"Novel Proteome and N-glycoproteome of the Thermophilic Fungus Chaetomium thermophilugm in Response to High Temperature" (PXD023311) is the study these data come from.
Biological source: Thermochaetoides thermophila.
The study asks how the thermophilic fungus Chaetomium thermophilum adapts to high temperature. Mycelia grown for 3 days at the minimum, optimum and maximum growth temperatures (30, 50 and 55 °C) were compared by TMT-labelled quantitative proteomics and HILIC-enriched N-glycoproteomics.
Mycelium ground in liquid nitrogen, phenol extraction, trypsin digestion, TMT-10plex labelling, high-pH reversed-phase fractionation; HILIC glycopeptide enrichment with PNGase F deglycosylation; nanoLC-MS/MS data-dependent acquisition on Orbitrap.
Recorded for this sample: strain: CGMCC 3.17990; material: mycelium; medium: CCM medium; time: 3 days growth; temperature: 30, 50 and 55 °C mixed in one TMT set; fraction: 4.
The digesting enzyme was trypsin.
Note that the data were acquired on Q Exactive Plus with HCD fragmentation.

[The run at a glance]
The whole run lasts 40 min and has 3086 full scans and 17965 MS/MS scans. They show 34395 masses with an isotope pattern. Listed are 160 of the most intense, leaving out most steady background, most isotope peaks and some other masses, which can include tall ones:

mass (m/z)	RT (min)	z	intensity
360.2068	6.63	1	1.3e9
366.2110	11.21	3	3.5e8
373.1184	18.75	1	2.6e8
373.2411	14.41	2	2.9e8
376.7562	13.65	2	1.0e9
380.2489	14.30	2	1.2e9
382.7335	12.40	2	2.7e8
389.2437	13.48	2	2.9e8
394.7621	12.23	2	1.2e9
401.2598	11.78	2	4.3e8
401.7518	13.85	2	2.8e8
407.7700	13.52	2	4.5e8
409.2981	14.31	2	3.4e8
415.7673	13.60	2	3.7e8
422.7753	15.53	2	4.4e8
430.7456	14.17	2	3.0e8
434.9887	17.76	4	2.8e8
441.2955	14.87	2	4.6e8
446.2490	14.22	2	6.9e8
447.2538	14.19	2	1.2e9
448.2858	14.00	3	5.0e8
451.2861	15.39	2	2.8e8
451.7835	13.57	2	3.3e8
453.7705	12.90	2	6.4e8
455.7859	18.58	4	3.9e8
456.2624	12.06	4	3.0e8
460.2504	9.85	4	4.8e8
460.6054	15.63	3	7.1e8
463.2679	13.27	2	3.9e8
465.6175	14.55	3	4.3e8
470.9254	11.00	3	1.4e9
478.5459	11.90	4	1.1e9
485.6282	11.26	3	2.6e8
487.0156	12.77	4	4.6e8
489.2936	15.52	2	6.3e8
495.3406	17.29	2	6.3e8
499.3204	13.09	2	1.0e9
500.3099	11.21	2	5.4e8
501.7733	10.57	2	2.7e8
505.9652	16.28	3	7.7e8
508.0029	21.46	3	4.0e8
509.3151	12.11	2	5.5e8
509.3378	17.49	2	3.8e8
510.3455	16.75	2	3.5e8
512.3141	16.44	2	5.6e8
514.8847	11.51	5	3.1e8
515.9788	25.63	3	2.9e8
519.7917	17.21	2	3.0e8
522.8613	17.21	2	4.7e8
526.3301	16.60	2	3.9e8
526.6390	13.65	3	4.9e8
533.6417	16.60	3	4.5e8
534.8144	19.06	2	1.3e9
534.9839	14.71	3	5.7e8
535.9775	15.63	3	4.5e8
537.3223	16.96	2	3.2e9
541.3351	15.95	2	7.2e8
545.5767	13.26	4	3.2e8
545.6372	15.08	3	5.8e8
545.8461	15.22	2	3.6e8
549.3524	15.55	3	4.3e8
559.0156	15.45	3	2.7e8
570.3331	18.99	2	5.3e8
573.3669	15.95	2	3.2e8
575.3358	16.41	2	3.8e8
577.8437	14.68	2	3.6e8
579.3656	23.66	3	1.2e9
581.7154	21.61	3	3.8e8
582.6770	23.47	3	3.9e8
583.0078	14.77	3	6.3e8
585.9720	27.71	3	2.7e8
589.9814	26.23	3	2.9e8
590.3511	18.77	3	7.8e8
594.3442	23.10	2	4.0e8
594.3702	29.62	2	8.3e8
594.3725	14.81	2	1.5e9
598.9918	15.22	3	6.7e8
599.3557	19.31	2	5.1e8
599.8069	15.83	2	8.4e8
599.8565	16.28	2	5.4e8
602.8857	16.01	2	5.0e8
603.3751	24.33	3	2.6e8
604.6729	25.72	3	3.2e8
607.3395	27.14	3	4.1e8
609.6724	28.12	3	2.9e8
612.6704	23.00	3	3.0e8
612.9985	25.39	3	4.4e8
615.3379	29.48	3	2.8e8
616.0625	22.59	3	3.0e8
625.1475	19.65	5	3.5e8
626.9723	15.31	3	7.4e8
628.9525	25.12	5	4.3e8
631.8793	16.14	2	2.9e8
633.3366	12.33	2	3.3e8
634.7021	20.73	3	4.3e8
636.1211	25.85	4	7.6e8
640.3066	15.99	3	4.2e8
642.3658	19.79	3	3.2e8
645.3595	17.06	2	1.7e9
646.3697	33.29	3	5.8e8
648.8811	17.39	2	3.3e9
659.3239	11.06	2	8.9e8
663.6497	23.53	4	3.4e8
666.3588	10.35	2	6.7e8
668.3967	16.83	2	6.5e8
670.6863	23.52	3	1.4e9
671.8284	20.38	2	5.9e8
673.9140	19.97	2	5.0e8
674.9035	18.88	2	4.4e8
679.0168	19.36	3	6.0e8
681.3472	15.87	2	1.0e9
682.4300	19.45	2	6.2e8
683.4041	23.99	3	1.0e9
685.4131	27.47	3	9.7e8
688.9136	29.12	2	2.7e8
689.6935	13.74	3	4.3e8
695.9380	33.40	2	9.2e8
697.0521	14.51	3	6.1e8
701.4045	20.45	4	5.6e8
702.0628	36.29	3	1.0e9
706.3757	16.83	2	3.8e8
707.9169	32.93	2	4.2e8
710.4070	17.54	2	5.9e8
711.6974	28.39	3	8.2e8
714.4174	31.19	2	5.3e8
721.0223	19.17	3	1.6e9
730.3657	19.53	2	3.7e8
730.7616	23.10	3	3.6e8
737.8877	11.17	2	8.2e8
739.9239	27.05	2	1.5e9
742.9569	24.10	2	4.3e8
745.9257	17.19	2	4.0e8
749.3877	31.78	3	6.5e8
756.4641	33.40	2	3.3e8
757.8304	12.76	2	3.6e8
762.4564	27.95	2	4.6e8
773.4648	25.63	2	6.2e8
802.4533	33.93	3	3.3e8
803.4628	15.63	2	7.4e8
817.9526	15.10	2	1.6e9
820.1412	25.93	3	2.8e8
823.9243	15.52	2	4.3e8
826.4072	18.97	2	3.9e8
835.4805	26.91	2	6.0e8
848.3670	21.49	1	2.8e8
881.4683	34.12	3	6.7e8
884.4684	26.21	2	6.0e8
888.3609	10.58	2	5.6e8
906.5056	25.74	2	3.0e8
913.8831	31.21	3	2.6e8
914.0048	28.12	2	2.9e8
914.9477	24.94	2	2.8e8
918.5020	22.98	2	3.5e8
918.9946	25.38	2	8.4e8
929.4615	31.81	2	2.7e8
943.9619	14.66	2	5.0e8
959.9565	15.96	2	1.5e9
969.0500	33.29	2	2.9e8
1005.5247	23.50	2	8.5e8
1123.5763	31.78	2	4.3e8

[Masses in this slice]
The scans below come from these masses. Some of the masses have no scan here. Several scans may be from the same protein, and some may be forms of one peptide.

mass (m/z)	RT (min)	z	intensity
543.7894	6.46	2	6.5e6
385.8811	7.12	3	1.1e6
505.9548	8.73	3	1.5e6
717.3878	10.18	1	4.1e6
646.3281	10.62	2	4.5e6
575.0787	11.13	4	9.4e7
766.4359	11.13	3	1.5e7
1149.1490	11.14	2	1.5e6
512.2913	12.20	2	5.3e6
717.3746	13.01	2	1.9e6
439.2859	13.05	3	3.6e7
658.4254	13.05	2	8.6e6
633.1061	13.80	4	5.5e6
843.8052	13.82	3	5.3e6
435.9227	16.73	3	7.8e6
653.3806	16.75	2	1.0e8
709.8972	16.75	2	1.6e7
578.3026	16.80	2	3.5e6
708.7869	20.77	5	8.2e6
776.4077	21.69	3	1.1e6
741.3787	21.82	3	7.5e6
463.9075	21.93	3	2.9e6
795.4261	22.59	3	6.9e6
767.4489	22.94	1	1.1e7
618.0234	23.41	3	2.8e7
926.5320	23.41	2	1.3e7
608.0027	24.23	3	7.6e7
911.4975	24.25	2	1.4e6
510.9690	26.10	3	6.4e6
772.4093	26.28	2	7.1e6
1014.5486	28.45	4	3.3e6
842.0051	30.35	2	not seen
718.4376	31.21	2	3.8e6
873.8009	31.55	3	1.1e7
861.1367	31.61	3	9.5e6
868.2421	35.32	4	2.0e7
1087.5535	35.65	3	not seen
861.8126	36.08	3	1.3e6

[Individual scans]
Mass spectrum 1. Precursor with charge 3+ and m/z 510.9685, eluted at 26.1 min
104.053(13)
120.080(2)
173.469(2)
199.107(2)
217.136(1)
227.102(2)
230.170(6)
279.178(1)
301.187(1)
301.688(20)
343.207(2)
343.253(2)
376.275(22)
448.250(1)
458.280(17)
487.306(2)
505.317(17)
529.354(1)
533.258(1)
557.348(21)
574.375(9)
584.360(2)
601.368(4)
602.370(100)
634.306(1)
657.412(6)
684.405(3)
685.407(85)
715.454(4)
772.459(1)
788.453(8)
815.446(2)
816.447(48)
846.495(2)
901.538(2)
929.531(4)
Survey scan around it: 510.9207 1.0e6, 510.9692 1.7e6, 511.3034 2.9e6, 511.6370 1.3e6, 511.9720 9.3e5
Peptide: [+229.1629]-LDVQMLPEK[+229.1629]
Assignment confidence: confident, 99%
Peaks accounted for:
imm M 104.05
internal PE-CO 199.11
internal PE 227.10
whole tag 230.17
y3^2 301.69
b1 343.25
y1 376.28
b2 458.28
y2-H2O 487.31
y2 505.32
a3 529.35
b3 557.35
y3-H2O 584.36
y3 602.37
a4 657.41
b4 685.41
y4 715.45
a5 788.45
b5 816.45
y5 846.50
a6 901.54
b6 929.53

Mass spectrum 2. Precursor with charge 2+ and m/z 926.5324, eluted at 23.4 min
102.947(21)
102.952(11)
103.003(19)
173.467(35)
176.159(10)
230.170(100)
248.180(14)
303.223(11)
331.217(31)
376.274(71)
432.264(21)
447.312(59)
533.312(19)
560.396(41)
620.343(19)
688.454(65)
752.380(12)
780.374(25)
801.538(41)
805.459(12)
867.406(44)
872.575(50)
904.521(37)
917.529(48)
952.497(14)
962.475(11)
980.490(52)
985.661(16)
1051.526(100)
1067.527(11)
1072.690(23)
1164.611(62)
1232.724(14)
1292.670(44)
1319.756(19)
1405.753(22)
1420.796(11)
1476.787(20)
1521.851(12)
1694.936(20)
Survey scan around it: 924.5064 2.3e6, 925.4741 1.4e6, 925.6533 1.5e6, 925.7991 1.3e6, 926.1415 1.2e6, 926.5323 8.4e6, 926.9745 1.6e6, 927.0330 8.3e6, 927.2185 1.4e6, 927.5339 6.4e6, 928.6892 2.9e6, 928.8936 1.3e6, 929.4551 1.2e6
Peptide: [+229.1629]-TTTSC[+57.0215]SLAIQLAK[+229.1629]
Assignment confidence: confident, 99%
Peaks accounted for:
whole tag 230.17
a1 303.22
b1 331.22
y1 376.27
b2 432.26
y2 447.31
b3 533.31
y3 560.40
b4 620.34
y4 688.45
a5 752.38
b5 780.37
y5 801.54
b6 867.41
y6 872.58
p-H2O^2 917.53
a7 952.50
b7-H2O 962.48
b7 980.49
y7 985.66
b8 1051.53
y8 1072.69
b9 1164.61
y9 1232.72
b10 1292.67
y10 1319.76
b11 1405.75
y11 1420.80
b12 1476.79
y12 1521.85

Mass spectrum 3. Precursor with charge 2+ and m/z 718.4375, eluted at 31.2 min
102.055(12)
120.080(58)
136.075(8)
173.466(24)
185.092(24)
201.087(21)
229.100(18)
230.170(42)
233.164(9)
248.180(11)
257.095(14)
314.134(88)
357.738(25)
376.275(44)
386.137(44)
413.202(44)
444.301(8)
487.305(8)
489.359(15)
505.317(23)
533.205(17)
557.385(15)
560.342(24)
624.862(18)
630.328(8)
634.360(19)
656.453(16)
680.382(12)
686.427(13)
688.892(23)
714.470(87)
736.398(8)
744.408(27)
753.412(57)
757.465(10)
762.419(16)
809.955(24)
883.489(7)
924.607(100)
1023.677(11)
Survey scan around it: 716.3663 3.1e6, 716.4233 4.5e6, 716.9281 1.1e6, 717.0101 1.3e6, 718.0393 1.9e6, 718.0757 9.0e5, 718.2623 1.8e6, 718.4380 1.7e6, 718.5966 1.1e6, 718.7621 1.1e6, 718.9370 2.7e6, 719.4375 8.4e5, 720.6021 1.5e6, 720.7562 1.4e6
Peptide: [+42.0106]-AAEVVPLPQLK[+229.1629]
Assignment confidence: confident, 99%
Peaks accounted for:
imm E 102.06
b2 185.09
whole tag 230.17
b3 314.13
y1 376.28
b4 413.20
y2 489.36
y4 714.47
y6 924.61
y7 1023.68

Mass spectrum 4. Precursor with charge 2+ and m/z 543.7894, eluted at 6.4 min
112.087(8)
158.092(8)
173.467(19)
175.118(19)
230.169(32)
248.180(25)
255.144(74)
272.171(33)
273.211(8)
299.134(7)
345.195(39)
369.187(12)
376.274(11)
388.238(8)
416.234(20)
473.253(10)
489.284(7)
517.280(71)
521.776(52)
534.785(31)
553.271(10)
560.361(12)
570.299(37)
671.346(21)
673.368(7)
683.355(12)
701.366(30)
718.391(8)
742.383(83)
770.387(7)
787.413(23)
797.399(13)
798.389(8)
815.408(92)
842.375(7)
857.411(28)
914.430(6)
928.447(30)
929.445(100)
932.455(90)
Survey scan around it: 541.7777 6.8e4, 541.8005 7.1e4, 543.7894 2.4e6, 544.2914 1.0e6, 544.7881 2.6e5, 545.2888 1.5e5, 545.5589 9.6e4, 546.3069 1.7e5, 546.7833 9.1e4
Peptide: [+229.1629]-DATPSNPR
Assignment confidence: confident, 99%
Peaks accounted for:
imm R-NH3 112.09
y1-NH3 158.09
y1 175.12
whole tag 230.17
y2-NH3 255.14
y2 272.17
internal PSN 299.13
b1 345.20
y3-NH3 369.19
a2 388.24
b2 416.23
a3 489.28
b3 517.28
p-H2O^2 534.79
y5-NH3 553.27
y5 570.30
y6 671.35
a5 673.37
b5-H2O 683.36
b5 701.37
y7 742.38
a6 787.41
b6-H2O 797.40
b6-NH3 798.39
b6 815.41

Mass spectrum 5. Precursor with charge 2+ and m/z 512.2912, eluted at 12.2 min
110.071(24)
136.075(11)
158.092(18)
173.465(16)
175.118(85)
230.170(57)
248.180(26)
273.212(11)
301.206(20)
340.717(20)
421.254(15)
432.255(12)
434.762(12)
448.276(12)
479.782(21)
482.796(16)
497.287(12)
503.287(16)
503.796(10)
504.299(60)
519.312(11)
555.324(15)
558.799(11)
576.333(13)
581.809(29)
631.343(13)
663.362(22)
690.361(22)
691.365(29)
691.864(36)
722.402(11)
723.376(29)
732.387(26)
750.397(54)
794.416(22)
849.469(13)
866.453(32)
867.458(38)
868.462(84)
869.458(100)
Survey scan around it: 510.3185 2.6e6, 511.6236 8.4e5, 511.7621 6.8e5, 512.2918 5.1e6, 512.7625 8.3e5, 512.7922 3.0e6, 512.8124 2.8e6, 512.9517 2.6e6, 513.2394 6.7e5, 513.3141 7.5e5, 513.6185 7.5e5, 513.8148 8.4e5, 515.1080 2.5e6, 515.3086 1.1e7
Peptide: [+229.1629]-AFAGSSVR
Assignment confidence: confident, 99%
Peaks accounted for:
y1-NH3 158.09
y1 175.12
whole tag 230.17
a1 273.21
b1 301.21
b2 448.28
p-H2O^2 503.29
b3 519.31
b4 576.33
b5 663.36
a6 722.40
y7 723.38
b6-H2O 732.39
b6 750.40
b7 849.47

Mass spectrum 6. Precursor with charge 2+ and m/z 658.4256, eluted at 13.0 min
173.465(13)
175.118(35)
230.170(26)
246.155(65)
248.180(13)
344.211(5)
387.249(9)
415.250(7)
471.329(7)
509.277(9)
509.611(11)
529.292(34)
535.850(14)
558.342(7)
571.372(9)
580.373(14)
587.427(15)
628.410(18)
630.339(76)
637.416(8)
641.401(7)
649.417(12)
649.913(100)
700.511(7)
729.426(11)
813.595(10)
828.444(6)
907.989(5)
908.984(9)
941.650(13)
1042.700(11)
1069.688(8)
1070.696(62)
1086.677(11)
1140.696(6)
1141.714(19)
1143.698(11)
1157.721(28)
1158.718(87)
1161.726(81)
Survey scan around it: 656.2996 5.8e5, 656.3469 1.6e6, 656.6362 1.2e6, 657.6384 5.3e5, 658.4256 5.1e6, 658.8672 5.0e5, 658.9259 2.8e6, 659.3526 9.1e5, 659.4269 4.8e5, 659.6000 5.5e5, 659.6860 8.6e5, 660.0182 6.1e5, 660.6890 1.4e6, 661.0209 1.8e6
Peptide: [+229.1629]-K[+229.1629]LLQEAR
Assignment confidence: confident, 99%
Peaks accounted for:
y1 175.12
whole tag 230.17
y2 246.16
b4^2 471.33
b5^2 535.85
b6^2 571.37
b1 587.43
p-H2O^2 649.42
p-NH3^2 649.91
b2 700.51
y6 729.43
b3 813.60
b4 941.65
a5 1042.70
b5 1070.70

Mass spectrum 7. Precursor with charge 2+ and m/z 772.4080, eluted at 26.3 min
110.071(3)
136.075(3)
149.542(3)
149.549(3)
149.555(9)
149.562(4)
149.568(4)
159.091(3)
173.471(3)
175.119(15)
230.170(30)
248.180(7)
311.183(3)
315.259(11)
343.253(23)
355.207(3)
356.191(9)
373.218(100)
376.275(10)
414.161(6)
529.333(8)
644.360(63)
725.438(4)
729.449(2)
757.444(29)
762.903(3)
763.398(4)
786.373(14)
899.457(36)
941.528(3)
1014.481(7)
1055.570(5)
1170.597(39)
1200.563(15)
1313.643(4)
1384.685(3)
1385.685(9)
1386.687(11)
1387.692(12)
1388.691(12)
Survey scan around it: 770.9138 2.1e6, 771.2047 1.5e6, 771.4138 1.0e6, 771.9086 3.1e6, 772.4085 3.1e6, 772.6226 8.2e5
Peptide: [+229.1629]-LWDLPSNDPTR picked at isotope +1
Assignment confidence: confident, 99%
Peaks accounted for:
imm W 159.09
y1 175.12
whole tag 230.17
a1 315.26
b1 343.25
y3-H2O 355.21
y3-NH3 356.19
y3 373.22
internal PSND 414.16
b2 529.33
b3 644.36
a4 729.45
b4 757.44
p-H2O^2 762.90
p-NH3^2 763.40
y7 786.37
y8 899.46
b6 941.53
y9 1014.48
b7 1055.57
b8 1170.60
y10 1200.56

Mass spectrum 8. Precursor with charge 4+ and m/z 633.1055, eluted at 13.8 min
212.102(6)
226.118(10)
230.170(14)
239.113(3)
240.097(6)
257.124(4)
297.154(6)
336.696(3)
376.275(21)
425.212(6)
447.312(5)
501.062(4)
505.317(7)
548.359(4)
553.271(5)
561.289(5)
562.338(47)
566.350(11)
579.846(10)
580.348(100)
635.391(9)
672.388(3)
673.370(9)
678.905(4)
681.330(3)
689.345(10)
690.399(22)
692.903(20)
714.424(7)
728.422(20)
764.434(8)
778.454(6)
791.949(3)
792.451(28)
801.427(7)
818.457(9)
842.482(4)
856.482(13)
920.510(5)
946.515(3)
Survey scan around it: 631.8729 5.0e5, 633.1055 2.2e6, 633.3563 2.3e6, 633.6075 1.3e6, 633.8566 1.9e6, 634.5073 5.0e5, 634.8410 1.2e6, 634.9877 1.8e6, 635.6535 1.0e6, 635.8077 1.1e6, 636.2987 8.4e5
Peptide: [+229.1629]-MAEAGIK[+229.1629]PQAQQQQGEK[+229.1629]
Assignment confidence: confident, 99%
Peaks accounted for:
internal PQ 226.12
whole tag 230.17
internal QQ 257.12
internal PQA 297.15
y4-H2O^2 336.70
y1 376.28
internal PQAQ 425.21
y2 505.32
internal PQAQQ 553.27
b3 561.29
y3 562.34
b7^2 580.35
y4-H2O 672.39
y4-NH3 673.37
internal PQAQQQ 681.33
b5 689.35
y4 690.40
b9^2 692.90
b10^2 728.42
b11^2 792.45
y5-NH3 801.43
y5 818.46
b12^2 856.48
b13^2 920.51
y6 946.52

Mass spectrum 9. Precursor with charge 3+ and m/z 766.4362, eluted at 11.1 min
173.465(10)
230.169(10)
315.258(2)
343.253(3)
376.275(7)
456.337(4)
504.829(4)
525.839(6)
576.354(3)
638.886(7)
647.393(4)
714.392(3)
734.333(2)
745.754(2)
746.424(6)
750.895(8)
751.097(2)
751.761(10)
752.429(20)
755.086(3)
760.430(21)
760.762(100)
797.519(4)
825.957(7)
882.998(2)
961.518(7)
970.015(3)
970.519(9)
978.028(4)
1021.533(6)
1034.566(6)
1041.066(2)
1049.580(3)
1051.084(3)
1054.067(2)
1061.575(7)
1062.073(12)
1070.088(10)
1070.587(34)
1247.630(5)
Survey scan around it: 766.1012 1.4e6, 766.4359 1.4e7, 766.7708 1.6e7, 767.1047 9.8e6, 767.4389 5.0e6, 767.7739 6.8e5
Peptide: [+229.1629]-LIANRPRPEGTSEAAEK[+229.1629]
Assignment confidence: confident, 99%
Peaks accounted for:
whole tag 230.17
a1 315.26
b1 343.25
y1 376.28
b2 456.34
b7^2 525.84
y3 576.35
b9^2 638.89
y4 647.39
y12^2 750.90
b12-H2O^2 752.43
p-H2O^3 760.43
p-NH3^3 760.76
b5 797.52
b13^2 825.96
b16^2 961.52
y16^2 978.03
y8 1021.53
y10 1247.63

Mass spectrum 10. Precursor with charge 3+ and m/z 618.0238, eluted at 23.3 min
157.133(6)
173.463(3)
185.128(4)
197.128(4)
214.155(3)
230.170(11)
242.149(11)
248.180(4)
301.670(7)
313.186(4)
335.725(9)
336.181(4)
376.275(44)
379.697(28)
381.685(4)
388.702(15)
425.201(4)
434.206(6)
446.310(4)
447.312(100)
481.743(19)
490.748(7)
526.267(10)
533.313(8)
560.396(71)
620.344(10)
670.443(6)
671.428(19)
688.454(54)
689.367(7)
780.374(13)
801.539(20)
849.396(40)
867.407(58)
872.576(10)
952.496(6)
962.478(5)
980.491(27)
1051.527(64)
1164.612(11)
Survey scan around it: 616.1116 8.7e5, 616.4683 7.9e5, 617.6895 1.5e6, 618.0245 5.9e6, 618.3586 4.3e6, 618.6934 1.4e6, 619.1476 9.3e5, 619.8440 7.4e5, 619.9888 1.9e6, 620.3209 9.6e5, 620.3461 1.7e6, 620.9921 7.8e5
The same neutral mass as scan 2, at another charge and at about the same time. Recurring here: that scan's b8, b9, y1, y2, y3, y4, y5 and y6.
Peptide: [+229.1629]-TTTSC[+57.0215]SLAIQLAK[+229.1629]
Assignment confidence: confident, 99%
Peaks accounted for:
internal LA-CO 157.13
internal LA 185.13
internal IQ-CO 214.16
whole tag 230.17
internal IQ 242.15
internal AIQ 313.19
y1 376.28
y2 447.31
b3 533.31
y3 560.40
b4 620.34
y4-H2O 670.44
y4-NH3 671.43
y4 688.45
b5 780.37
y5 801.54
b6-H2O 849.40
b6 867.41
y6 872.58
a7 952.50
b7-H2O 962.48
b7 980.49
b8 1051.53
b9 1164.61

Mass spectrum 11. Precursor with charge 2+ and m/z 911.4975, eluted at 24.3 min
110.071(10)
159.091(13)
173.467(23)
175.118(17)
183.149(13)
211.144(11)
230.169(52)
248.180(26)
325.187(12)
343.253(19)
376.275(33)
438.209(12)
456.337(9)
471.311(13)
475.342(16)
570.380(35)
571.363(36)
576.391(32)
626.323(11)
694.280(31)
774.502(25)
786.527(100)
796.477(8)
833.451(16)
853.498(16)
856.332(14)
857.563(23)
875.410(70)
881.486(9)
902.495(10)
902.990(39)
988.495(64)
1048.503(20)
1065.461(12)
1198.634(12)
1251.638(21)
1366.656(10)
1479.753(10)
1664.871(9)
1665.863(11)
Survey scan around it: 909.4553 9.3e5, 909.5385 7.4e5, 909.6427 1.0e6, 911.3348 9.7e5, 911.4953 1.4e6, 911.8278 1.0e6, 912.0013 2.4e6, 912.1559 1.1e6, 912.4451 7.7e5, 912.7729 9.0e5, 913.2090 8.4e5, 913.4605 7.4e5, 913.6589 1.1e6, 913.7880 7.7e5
Peptide: [+229.1629]-LLDMC[+57.0215]ADELK[+229.1629]R
Assignment confidence: confident, 99%
Peaks accounted for:
y1 175.12
whole tag 230.17
b1 343.25
b2 456.34
b3 571.36
y8^2 626.32
y4 774.50
p-H2O^2 902.50
p-NH3^2 902.99
b7 1048.50
y8 1251.64
y9 1366.66
y10 1479.75

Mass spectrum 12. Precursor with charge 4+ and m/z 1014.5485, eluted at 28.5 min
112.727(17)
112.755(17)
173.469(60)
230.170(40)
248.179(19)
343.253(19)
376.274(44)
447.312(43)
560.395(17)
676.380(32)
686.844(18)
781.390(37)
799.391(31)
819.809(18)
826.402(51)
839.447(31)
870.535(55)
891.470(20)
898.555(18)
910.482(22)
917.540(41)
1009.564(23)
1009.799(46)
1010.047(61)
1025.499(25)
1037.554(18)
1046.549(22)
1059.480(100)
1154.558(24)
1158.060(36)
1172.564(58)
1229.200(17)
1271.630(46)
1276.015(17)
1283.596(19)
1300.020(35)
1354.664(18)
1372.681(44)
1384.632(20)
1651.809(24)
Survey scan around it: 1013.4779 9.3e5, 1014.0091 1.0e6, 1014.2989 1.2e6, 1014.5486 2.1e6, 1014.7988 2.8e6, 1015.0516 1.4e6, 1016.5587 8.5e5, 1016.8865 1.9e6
Peptide: none found

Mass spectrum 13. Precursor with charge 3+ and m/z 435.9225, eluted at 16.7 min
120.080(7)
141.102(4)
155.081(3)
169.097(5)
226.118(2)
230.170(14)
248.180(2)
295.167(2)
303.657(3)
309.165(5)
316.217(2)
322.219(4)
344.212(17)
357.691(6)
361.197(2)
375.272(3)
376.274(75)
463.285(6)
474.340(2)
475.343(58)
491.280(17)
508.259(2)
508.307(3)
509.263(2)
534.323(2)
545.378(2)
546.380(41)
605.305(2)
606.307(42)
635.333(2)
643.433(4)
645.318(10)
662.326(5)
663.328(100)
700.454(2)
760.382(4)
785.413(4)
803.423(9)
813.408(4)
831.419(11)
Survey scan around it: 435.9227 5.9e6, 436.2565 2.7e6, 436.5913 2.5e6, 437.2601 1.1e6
Peptide: [+229.1629]-NFDGPAVK[+229.1629]
Assignment confidence: confident, 99%
Peaks accounted for:
imm F 120.08
internal PA-CO 141.10
internal GP 155.08
internal PA 169.10
internal GPA 226.12
whole tag 230.17
a1 316.22
y4^2 322.22
b1 344.21
y1 376.27
a2 463.29
y2 475.34
b2 491.28
y3 546.38
b3 606.31
a4 635.33
y4 643.43
b4-H2O 645.32
b4 663.33
y5 700.45
b5 760.38
a6 803.42
b6-H2O 813.41
b6 831.42

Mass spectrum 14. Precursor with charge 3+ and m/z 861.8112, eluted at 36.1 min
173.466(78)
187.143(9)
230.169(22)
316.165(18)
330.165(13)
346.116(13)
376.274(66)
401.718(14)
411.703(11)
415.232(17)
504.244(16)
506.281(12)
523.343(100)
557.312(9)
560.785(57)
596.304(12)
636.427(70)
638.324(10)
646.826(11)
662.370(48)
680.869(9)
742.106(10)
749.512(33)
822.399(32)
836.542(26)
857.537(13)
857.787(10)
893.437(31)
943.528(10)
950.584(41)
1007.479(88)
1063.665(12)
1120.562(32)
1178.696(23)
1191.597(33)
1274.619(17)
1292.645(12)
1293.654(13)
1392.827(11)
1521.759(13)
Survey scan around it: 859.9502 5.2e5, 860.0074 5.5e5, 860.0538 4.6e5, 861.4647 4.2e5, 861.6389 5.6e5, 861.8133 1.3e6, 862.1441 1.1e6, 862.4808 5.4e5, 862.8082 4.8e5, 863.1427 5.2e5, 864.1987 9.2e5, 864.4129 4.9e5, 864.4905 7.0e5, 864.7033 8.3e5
Peptide: [+229.1629]-FEGVC[+57.0215]ANLATIDLNSLLFK[+229.1629]
Assignment confidence: confident, 99%
Peaks accounted for:
whole tag 230.17
internal TID 330.17
internal C[+57.0215]AN 346.12
y1 376.27
b2 506.28
y2 523.34
y3 636.43
b4 662.37
y4 749.51
b5 822.40
y5 836.54
b6 893.44
y6 950.58
b7 1007.48
y7 1063.67
b8 1120.56
y8 1178.70
b9 1191.60
b10 1292.65
b10 13C 1293.65
y10 1392.83

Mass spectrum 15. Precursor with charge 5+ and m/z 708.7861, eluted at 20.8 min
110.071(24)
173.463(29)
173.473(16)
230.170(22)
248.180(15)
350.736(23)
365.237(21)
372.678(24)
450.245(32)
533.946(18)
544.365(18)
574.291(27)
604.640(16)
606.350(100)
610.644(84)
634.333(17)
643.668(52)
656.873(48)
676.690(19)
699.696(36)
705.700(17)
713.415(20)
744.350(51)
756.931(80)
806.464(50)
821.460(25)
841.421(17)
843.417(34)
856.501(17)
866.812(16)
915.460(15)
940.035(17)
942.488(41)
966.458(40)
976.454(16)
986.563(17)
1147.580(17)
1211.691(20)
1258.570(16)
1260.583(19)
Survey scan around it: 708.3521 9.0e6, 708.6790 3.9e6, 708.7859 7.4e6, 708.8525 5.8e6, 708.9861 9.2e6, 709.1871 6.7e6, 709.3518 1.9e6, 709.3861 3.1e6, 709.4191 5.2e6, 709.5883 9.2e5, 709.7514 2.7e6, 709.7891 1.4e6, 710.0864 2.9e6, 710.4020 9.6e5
Peptide: no reliable match

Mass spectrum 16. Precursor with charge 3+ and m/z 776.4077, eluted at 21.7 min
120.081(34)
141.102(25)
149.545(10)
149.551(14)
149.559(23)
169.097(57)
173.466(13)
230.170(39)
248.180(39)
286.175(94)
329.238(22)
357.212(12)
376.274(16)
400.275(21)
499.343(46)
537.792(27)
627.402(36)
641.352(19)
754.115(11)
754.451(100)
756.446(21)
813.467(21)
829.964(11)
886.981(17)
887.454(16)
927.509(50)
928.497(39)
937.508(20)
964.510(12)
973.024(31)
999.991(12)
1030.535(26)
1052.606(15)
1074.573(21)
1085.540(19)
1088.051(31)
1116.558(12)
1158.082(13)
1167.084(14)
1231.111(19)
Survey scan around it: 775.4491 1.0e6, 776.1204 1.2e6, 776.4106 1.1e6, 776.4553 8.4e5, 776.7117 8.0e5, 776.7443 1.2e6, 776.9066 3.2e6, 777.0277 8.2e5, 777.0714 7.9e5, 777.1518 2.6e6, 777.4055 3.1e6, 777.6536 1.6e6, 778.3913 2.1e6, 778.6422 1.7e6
Peptide: [+229.1629]-VDSTAEVDEVYRETQK[+229.1629]
Assignment confidence: tentative, 45%
Also possible: something else (tentative, 55%)
Peaks accounted for:
whole tag 230.17
b1 329.24
y1 376.27
y8^2 641.35
y15^2 999.99

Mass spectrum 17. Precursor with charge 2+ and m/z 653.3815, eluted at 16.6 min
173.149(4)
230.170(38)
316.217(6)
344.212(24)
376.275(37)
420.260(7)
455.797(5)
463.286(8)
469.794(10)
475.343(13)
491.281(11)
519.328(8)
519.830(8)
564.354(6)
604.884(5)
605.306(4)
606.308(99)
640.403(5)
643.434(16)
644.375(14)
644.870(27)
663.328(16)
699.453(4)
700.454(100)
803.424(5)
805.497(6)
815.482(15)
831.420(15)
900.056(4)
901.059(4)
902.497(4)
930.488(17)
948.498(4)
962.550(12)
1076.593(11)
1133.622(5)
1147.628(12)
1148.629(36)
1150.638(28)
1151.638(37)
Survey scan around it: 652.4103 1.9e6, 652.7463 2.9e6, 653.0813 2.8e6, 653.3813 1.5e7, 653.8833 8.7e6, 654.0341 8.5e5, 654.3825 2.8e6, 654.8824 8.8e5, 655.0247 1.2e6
The same neutral mass as scan 13, at another charge and at about the same time. Shared peaks include scan 13's b2, b3, b4, b6, y1, y2, y4 and y5.
Peptide: [+229.1629]-NFDGPAVK[+229.1629]
Assignment confidence: confident, 99%
Peaks accounted for:
whole tag 230.17
a1 316.22
b1 344.21
y1 376.28
a2 463.29
y2 475.34
b2 491.28
b3 606.31
y4 643.43
p-H2O^2 644.38
p-NH3^2 644.87
b4 663.33
y5 700.45
a6 803.42
y6 815.48
b6 831.42
a7 902.50
b7 930.49
y7 962.55

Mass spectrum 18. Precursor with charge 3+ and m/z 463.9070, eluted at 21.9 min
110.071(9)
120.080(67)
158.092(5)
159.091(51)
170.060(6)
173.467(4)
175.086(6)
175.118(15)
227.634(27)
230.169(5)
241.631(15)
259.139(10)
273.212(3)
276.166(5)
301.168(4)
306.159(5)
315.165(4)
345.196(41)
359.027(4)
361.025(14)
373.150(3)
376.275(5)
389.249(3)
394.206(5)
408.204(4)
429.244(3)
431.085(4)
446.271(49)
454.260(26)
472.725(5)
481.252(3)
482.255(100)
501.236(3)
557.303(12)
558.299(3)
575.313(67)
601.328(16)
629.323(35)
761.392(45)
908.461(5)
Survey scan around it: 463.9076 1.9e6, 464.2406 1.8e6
Peptide: [+229.1629]-DHFWEGLTR
Assignment confidence: confident, 99%
Peaks accounted for:
imm H 110.07
imm F 120.08
y1-NH3 158.09
imm W 159.09
y1 175.12
whole tag 230.17
b2^2 241.63
y2-NH3 259.14
y2 276.17
b3-H2O^2 306.16
b3^2 315.17
b1 345.20
internal WEG 373.15
y3 389.25
b4^2 408.20
y4-NH3 429.24
y4 446.27
a2 454.26
b5^2 472.73
b2 482.26
b6^2 501.24
y5-H2O 557.30
y5 575.31
a3 601.33
b3 629.32
y6 761.39
y7 908.46

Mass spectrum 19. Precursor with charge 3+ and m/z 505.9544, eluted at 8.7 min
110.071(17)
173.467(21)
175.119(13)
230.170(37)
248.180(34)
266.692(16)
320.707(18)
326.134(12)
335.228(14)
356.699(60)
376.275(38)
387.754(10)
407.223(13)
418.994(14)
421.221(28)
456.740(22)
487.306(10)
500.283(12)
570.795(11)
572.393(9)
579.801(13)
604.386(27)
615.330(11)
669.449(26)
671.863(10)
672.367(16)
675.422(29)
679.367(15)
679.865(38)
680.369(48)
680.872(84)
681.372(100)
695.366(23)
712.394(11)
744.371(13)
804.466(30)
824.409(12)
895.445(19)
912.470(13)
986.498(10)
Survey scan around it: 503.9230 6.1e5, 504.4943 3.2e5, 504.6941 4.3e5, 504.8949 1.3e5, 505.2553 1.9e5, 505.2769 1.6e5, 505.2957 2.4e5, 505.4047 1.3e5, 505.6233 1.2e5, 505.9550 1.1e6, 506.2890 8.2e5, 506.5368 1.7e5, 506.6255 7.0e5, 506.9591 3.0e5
Peptide: [+229.1629]-RPNDEAVEK[+229.1629]
Assignment confidence: confident, 99%
Peaks accounted for:
whole tag 230.17
b4^2 356.70
y1 376.28
b5^2 421.22
b6^2 456.74
y2-H2O 487.31
p-NH3^3 500.28
b8^2 570.80
y3 604.39
y4 675.42
b4-NH3 695.37
b4 712.39
y5 804.47
b5-NH3 824.41
b6-NH3 895.45
b6 912.47

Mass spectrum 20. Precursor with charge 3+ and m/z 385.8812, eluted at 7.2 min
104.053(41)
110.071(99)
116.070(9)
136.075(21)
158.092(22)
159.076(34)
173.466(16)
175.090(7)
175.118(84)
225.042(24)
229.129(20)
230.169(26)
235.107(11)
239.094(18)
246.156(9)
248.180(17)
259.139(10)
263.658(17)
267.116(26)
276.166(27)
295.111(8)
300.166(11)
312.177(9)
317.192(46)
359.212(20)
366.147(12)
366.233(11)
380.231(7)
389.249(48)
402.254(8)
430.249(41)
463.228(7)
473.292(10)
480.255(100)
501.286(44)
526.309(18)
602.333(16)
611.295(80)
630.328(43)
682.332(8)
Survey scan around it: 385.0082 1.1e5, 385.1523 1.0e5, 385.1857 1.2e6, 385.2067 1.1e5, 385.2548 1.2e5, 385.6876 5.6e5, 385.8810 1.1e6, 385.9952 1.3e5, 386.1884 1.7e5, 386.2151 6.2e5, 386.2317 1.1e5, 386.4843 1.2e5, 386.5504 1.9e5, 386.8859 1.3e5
Peptide: [+229.1629]-EAAEHITR
Assignment confidence: confident, 99%
Peaks accounted for:
imm H 110.07
y1-NH3 158.09
y1 175.12
whole tag 230.17
y2-NH3 259.14
y4^2 263.66
y2 276.17
b1 359.21
y3 389.25
a2 402.25
b2 430.25
a3 473.29
b3 501.29
y4 526.31
a4 602.33
b4 630.33

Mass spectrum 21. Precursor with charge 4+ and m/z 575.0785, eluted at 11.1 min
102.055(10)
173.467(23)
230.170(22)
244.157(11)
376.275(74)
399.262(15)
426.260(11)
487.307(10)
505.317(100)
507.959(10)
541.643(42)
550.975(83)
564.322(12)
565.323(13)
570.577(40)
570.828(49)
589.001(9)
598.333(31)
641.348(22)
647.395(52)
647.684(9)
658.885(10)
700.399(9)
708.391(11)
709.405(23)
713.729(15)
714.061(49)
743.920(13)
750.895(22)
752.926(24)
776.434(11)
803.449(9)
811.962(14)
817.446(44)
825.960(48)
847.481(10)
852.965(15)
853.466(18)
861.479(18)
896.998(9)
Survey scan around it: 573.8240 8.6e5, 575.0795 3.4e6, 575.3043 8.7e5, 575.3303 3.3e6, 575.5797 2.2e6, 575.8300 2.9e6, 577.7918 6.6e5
Same neutral mass as scan 9, at another charge and at about the same time. The peaks in common include that scan's b13^2, y1, y4 and y12^2.
Peptide: [+229.1629]-LIANRPRPEGTSEAAEK[+229.1629]
Assignment confidence: fairly confident, 90%
Peaks accounted for:
imm E 102.06
whole tag 230.17
y2-H2O^2 244.16
y1 376.28
b5^2 399.26
b9^3 426.26
y2-H2O 487.31
y2 505.32
b12^3 507.96
b13^3 550.98
p-H2O^4 570.58
p-NH3^4 570.83
b15^3 598.33
b16^3 641.35
y4 647.40
b10-NH3^2 658.89
b11-NH3^2 709.41
y12^2 750.90
b12-NH3^2 752.93
y5 776.43
b13-NH3^2 817.45
b13^2 825.96
b14-NH3^2 852.97
b14-NH3^2 13C 853.47
b14^2 861.48
b15^2 897.00

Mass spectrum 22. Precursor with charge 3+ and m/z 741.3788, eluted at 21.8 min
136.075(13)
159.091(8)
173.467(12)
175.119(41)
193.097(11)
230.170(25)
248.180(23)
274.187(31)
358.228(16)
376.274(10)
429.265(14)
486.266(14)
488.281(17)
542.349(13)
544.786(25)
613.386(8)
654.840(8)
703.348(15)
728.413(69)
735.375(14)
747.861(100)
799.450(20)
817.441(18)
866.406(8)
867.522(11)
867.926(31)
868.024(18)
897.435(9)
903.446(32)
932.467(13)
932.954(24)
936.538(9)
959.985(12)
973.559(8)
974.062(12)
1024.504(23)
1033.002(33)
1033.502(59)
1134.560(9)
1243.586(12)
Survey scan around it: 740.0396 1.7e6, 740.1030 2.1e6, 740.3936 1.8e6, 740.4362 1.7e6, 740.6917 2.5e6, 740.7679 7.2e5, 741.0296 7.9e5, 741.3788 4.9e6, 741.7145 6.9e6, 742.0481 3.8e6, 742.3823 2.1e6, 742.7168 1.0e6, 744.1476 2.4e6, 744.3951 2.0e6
Peptide: [+229.1629]-QAIADAYGDRDSLEALER
Assignment confidence: confident, 99%
Peaks accounted for:
imm Y 136.08
y1 175.12
whole tag 230.17
b1 358.23
b2 429.27
y4 488.28
b3 542.35
y9^2 544.79
b4 613.39
b11^2 703.35
b5 728.41
p-H2O^3 735.38
y13^2 747.86
b6 799.45
y7 817.44
b14^2 867.93
y16^2 897.44
b15^2 903.45
y8 932.47
y17^2 932.95
b16^2 959.99
b17^2 1024.50
b9 1134.56
y11-NH3 1243.59

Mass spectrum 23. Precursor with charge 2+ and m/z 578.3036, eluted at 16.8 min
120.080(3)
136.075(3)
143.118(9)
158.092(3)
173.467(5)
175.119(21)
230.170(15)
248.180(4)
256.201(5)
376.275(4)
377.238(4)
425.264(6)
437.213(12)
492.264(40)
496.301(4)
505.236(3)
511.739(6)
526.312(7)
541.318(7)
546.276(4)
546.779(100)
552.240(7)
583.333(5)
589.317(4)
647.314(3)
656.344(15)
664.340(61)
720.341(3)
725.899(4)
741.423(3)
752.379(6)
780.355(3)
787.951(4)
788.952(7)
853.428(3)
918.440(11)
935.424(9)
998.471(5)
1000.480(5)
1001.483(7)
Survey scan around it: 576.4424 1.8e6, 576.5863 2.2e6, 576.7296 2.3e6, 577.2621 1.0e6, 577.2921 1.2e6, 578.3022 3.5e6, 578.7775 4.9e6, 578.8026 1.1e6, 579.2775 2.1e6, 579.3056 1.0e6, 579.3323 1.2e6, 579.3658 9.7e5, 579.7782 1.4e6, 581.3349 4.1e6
Peptide: [+229.1629]-FDPYTQR
Assignment confidence: confident, 99%
Peaks accounted for:
imm F 120.08
imm Y 136.08
y1-NH3 158.09
y1 175.12
whole tag 230.17
b1 377.24
b2 492.26
b3 589.32
y5-NH3 647.31
y5 664.34
b4 752.38
b5 853.43

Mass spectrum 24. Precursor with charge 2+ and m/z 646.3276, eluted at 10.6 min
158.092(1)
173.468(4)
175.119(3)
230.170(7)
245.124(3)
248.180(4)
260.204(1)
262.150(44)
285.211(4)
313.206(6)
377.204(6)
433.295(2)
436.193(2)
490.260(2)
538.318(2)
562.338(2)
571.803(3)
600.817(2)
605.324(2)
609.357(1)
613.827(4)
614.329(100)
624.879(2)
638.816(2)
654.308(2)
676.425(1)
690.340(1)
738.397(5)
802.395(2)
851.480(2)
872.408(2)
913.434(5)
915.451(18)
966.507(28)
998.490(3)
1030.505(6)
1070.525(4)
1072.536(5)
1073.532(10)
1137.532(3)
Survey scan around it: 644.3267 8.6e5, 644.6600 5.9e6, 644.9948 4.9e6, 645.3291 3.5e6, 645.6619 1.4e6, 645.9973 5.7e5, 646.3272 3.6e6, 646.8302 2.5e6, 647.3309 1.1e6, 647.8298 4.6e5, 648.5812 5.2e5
Peptide: [+229.1629]-M[+15.9949]PQAELDSR
Assignment confidence: confident, 99%
Peaks accounted for:
y1-NH3 158.09
y1 175.12
whole tag 230.17
y2-NH3 245.12
y2 262.15
b1 377.20
y4 490.26
b3-CH4SO 538.32
b4-CH4SO 609.36
p-CH4SO^2 614.33
internal PQAELD 654.31
y6 690.34
b5-CH4SO 738.40
b5 802.40
b6-CH4SO 851.48
y8 915.45
b7-CH4SO 966.51
b7 1030.51

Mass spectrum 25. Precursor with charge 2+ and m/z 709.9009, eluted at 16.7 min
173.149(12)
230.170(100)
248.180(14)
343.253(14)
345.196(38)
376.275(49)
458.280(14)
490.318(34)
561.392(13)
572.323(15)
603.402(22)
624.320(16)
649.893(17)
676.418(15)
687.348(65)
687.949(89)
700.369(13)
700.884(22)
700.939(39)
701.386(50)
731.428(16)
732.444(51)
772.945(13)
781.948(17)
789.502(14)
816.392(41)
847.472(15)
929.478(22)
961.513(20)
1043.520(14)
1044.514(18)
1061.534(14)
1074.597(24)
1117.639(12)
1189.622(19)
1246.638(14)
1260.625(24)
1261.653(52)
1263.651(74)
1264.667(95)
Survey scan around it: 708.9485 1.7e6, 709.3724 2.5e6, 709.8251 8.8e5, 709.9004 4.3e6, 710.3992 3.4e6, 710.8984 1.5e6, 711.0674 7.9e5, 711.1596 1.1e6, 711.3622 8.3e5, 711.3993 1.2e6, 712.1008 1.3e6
Peptide: [+229.1629]-DLNDEINK[+229.1629]
Assignment confidence: fairly confident, 90%
Peaks accounted for:
whole tag 230.17
b1 345.20
y1 376.28
b2 458.28
y2 490.32
b3 572.32
y3 603.40
b4 687.35
p-NH3^2 701.39
y4 732.44
b5 816.39
y5 847.47
b6 929.48
y6 961.51
b7 1043.52
b7 13C 1044.51
y7 1074.60

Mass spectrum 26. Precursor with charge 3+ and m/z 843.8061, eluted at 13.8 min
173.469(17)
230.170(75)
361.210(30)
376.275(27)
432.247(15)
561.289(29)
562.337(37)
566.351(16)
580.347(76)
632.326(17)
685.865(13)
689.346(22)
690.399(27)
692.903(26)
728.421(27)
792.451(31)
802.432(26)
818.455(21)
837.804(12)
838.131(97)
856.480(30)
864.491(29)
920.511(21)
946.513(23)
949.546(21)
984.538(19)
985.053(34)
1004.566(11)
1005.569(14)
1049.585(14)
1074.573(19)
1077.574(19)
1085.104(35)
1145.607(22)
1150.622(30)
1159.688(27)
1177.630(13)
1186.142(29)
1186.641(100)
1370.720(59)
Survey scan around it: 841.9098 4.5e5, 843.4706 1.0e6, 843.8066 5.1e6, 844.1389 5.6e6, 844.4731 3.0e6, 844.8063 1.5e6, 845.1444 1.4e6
The same neutral mass as scan 8, in a different charge state and at about the same time. The peaks in common include scan 8's b11^2, b12^2, b13^2, y1, y3, y4, y5 and y6.
Peptide: [+229.1629]-MAEAGIK[+229.1629]PQAQQQQGEK[+229.1629]
Assignment confidence: confident, 99%
Peaks accounted for:
whole tag 230.17
b1 361.21
y1 376.28
b2 432.25
b3 561.29
y3 562.34
b7^2 580.35
b4 632.33
y10^2 685.87
b5 689.35
y4 690.40
b9^2 692.90
b10^2 728.42
b11^2 792.45
b6 802.43
y5 818.46
p-H2O^3 837.80
p-NH3^3 838.13
b12^2 856.48
y11^2 864.49
b13^2 920.51
y6 946.51
y13^2 949.55
b14^2 984.54
y15^2 1049.59
y7 1074.57
b16^2 1077.57
y16^2 1085.10
y8 1145.61
b7 1159.69
y10 1370.72

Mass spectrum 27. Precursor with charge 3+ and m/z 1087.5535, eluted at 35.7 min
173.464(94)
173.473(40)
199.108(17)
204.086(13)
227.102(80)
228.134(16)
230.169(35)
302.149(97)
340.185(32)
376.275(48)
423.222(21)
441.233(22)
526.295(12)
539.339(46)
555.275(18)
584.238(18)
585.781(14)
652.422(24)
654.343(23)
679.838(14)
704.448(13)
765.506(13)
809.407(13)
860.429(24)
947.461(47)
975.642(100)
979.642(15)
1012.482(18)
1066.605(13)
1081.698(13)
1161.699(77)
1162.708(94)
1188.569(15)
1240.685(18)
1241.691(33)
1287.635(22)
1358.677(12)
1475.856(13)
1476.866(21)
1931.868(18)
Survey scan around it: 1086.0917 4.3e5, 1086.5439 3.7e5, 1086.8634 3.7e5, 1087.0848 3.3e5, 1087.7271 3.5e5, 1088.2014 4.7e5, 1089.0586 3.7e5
Peptide: no reliable match

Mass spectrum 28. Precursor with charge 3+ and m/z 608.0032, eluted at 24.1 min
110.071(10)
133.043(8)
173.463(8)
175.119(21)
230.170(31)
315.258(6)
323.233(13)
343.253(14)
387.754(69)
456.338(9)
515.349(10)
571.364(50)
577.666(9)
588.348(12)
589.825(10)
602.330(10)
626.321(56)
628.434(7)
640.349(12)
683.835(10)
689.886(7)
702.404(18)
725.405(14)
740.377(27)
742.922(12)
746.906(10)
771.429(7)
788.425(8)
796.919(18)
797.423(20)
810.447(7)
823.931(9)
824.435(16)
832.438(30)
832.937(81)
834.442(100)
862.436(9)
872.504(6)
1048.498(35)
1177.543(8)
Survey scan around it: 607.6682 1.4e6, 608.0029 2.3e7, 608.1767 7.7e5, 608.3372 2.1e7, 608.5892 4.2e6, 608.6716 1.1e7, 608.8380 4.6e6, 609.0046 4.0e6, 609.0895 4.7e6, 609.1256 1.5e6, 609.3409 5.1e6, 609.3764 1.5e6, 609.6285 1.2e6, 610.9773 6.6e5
Same neutral mass as scan 11, in a different charge state and at about the same time. Shared peaks include that scan's b1, b2, b3, b7, y1 and y8^2.
Peptide: [+229.1629]-LLDMC[+57.0215]ADELK[+229.1629]R
Assignment confidence: confident, 99%
Peaks accounted for:
imm C(cam) 133.04
y1 175.12
whole tag 230.17
a1 315.26
y3^2 323.23
b1 343.25
y4^2 387.75
b2 456.34
y2-NH3 515.35
b3 571.36
p-NH3^3 602.33
y8^2 626.32
y3-NH3 628.43
y9^2 683.84
b4 702.40
y10^2 740.38
a5 834.44
b5 862.44
y5-NH3 872.50
b7 1048.50
b8 1177.54

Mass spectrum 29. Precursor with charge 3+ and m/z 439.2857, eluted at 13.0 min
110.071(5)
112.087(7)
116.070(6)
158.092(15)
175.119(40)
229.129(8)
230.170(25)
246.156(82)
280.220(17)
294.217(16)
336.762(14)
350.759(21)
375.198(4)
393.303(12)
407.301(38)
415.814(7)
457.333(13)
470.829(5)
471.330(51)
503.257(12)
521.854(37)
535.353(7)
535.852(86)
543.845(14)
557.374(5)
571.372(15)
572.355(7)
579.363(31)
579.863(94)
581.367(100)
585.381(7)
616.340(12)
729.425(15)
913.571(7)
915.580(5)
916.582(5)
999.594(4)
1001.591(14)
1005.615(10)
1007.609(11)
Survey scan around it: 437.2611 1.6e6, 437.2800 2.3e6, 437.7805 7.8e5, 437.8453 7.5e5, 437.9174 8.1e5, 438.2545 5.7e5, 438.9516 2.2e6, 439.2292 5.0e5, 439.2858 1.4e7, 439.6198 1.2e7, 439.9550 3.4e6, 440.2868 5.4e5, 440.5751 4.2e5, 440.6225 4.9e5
The same neutral mass as scan 6, in a different charge state and at about the same time. The peaks in common include that scan's b4^2, b5^2, b6^2, y1, y2 and y6.
Peptide: [+229.1629]-K[+229.1629]LLQEAR
Assignment confidence: confident, 99%
Peaks accounted for:
imm R-NH3 112.09
y1-NH3 158.09
y1 175.12
y2-NH3 229.13
whole tag 230.17
y2 246.16
b1^2 294.22
b2^2 350.76
y3 375.20
b3^2 407.30
b4^2 471.33
y4 503.26
b5^2 535.85
b6^2 571.37
y5 616.34
y6 729.43

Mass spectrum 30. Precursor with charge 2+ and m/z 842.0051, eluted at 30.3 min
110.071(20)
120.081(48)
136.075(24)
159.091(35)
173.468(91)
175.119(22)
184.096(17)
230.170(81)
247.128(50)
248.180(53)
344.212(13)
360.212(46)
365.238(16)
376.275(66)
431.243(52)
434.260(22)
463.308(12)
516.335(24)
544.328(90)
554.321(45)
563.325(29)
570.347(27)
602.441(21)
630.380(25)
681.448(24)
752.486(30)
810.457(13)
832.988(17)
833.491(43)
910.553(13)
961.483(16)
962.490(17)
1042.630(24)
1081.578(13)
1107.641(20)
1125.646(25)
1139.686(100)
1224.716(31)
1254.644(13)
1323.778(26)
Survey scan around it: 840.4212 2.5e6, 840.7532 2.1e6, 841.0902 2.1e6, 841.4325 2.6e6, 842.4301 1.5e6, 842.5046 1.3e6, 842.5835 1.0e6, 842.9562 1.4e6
Peptide: [+229.1629]-NSLPPIDDLIK[+229.1629]
Assignment confidence: confident, 99%
Peaks accounted for:
whole tag 230.17
b1 344.21
y1 376.28
b2 431.24
a3 516.34
b3 544.33
y8^2 570.35
y3 602.44
p-NH3^2 833.49
y7 1042.63
b8 1081.58
y8 1139.69

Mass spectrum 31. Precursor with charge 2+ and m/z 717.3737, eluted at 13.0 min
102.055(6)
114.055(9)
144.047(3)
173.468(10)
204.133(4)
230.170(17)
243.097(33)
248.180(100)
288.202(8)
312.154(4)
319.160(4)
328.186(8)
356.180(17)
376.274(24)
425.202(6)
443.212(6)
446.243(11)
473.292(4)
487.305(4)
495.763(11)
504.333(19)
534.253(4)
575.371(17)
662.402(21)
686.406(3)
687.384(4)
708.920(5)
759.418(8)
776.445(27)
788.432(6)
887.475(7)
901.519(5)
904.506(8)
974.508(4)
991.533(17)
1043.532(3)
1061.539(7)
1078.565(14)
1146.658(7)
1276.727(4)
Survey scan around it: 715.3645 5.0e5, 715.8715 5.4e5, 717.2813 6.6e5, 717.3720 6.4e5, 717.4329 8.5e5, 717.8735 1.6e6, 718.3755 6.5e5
Peptide: [+42.0106]-AELSSQNSAQK[+229.1629]
Assignment confidence: confident, 99%
Peaks accounted for:
imm E 102.06
b1 114.06
whole tag 230.17
b2 243.10
a3 328.19
b3 356.18
y1 376.27
b4-H2O 425.20
b4 443.21
y2-NH3 487.31
y2 504.33
y3 575.37
y4 662.40
y5-NH3 759.42
y5 776.45
y6-NH3 887.48
y6 904.51
y7-NH3 974.51
y7 991.53
y8-NH3 1061.54
y8 1078.57

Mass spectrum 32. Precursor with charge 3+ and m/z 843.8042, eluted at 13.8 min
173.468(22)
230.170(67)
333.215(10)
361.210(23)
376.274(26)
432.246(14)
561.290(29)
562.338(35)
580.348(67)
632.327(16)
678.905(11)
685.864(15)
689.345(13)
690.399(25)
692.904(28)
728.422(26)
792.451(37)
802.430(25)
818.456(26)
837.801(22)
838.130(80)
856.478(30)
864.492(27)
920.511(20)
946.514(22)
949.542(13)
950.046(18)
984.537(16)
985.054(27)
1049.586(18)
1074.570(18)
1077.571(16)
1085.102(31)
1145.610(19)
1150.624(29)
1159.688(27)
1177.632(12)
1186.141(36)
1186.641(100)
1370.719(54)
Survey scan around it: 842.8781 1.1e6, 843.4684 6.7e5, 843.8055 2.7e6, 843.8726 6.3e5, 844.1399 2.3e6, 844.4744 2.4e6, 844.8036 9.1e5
Same neutral mass as scan 8, at another charge and at about the same time. Recurring here: scan 8's b11^2, b12^2, b13^2, y1, y3, y4, y5 and y6.
Peptide: [+229.1629]-MAEAGIK[+229.1629]PQAQQQQGEK[+229.1629]
Assignment confidence: confident, 99%
Peaks accounted for:
whole tag 230.17
a1 333.22
b1 361.21
y1 376.27
b2 432.25
b3 561.29
y3 562.34
b7^2 580.35
b4 632.33
y10^2 685.86
b5 689.35
y4 690.40
b9^2 692.90
b10^2 728.42
b11^2 792.45
b6 802.43
y5 818.46
p-H2O^3 837.80
p-NH3^3 838.13
b12^2 856.48
y11^2 864.49
b13^2 920.51
y6 946.51
y13^2 949.54
y13^2 13C 950.05
b14^2 984.54
y14^2 985.05
y15^2 1049.59
y7 1074.57
b16^2 1077.57
y16^2 1085.10
y8 1145.61
b7 1159.69
y10 1370.72

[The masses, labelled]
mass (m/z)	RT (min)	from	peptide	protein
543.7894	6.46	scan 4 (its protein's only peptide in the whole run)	[+229.1629]-DATPSNPR	Prefoldin subunit 3 (G0S287) (rests on one peptide)
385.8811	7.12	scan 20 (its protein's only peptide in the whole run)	[+229.1629]-EAAEHITR	Putative transcription factor (G0SG84) (rests on one peptide)
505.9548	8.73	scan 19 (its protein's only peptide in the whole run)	[+229.1629]-RPNDEAVEK[+229.1629]	MMS19 nucleotide excision repair protein (G0S092) (rests on one peptide)
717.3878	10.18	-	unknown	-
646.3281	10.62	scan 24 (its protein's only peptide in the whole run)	[+229.1629]-M[+15.9949]PQAELDSR	Zinc finger domain-containing protein (G0S7M0) (rests on one peptide)
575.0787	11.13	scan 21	[+229.1629]-LIANRPRPEGTSEAAEK[+229.1629]	Methylenetetrahydrofolate dehydrogenase [NAD(+)] (G0S093)
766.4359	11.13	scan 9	[+229.1629]-LIANRPRPEGTSEAAEK[+229.1629]	Methylenetetrahydrofolate dehydrogenase [NAD(+)] (G0S093)
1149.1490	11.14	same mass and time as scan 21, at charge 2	[+229.1629]-LIANRPRPEGTSEAAEK[+229.1629]	Methylenetetrahydrofolate dehydrogenase [NAD(+)] (G0S093)
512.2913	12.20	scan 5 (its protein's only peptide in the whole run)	[+229.1629]-AFAGSSVR	deoxyribose-phosphate aldolase (G0S2T5) (rests on one peptide)
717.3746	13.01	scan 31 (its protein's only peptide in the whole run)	[+42.0106]-AELSSQNSAQK[+229.1629]	polynucleotide adenylyltransferase (G0S852) (rests on one peptide)
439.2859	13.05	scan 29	[+229.1629]-K[+229.1629]LLQEAR	Methylenetetrahydrofolate dehydrogenase [NAD(+)] (G0S093)
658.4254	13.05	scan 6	[+229.1629]-K[+229.1629]LLQEAR	Methylenetetrahydrofolate dehydrogenase [NAD(+)] (G0S093)
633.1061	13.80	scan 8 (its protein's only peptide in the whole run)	[+229.1629]-MAEAGIK[+229.1629]PQAQQQQGEK[+229.1629]	Zinc finger domain-containing protein (G0S2R6) (rests on one peptide)
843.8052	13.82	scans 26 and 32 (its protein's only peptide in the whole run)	[+229.1629]-MAEAGIK[+229.1629]PQAQQQQGEK[+229.1629]	Zinc finger domain-containing protein (G0S2R6) (rests on one peptide)
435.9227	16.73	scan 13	[+229.1629]-NFDGPAVK[+229.1629]	Methylenetetrahydrofolate dehydrogenase [NAD(+)] (G0S093)
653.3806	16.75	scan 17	[+229.1629]-NFDGPAVK[+229.1629]	Methylenetetrahydrofolate dehydrogenase [NAD(+)] (G0S093)
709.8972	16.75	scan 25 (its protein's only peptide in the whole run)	[+229.1629]-DLNDEINK[+229.1629]	Putative pre-mRNA splicing protein (G0RZZ0) (rests on one peptide)
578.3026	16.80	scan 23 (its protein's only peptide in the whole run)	[+229.1629]-FDPYTQR	Exosome complex exonuclease rrp6-like protein (G0S289) (rests on one peptide)
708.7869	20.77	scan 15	unknown	-
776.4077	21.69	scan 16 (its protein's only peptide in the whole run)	[+229.1629]-VDSTAEVDEVYRETQK[+229.1629] (only a guess)	Uridylate kinase (G0SBP9), if the peptide is right (rests on one peptide)
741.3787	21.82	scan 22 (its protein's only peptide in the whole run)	[+229.1629]-QAIADAYGDRDSLEALER	Uncharacterized protein (G0S733) (rests on one peptide)
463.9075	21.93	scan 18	[+229.1629]-DHFWEGLTR	Trehalase (G0SE50)
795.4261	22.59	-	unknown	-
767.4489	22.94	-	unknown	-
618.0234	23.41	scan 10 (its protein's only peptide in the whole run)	[+229.1629]-TTTSC[+57.0215]SLAIQLAK[+229.1629]	Arsenite translocating ATPase-like protein (G0SFE0) (rests on one peptide)
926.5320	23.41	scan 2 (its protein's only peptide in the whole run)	[+229.1629]-TTTSC[+57.0215]SLAIQLAK[+229.1629]	Arsenite translocating ATPase-like protein (G0SFE0) (rests on one peptide)
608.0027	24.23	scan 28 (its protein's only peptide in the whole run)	[+229.1629]-LLDMC[+57.0215]ADELK[+229.1629]R	Proteasome subunit beta (G0SG52) (rests on one peptide)
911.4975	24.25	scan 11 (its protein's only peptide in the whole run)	[+229.1629]-LLDMC[+57.0215]ADELK[+229.1629]R	Proteasome subunit beta (G0SG52) (rests on one peptide)
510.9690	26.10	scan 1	[+229.1629]-LDVQMLPEK[+229.1629]	Trehalase (G0SE50)
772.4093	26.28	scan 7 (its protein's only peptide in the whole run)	[+229.1629]-LWDLPSNDPTR picked at isotope +1	U3 small nucleolar RNA-associated protein 15 C-terminal domain-containing protein (G0SEI5) (rests on one peptide)
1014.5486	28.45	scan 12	unknown	-
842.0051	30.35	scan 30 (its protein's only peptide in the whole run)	[+229.1629]-NSLPPIDDLIK[+229.1629]	[histone H3]-trimethyl-L-lysine(9) demethylase (G0RZ57) (rests on one peptide)
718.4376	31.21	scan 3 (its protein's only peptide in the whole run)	[+42.0106]-AAEVVPLPQLK[+229.1629]	U3 small nucleolar RNA-associated protein 15 C-terminal domain-containing protein (G0SEI5) (rests on one peptide)
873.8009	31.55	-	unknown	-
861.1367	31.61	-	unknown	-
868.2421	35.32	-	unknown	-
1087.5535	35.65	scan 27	unknown	-
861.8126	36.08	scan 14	[+229.1629]-FEGVC[+57.0215]ANLATIDLNSLLFK[+229.1629]	Trehalase (G0SE50)

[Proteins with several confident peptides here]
- Scans 1, 14 and 18: 3 peptides of Trehalase (CTHT_0062430, G0SE50, Chaetomium thermophilum). These scans cover residues 189-197, 247-255 and 478-496 of its 756 residues.
- Scans 3 and 7: 2 peptides of U3 small nucleolar RNA-associated protein 15 C-terminal domain-containing protein (CTHT_0063870, G0SEI5, Chaetomium thermophilum). These scans cover residues 2-12 and 171-181 of its 557 residues.
- Scans 6, 9, 13, 17, 21 and 29: 3 peptides of Methylenetetrahydrofolate dehydrogenase [NAD(+)] (CTHT_0009210, G0S093, Chaetomium thermophilum). These scans cover residues 25-31, 286-293 and 318-334 of its 343 residues.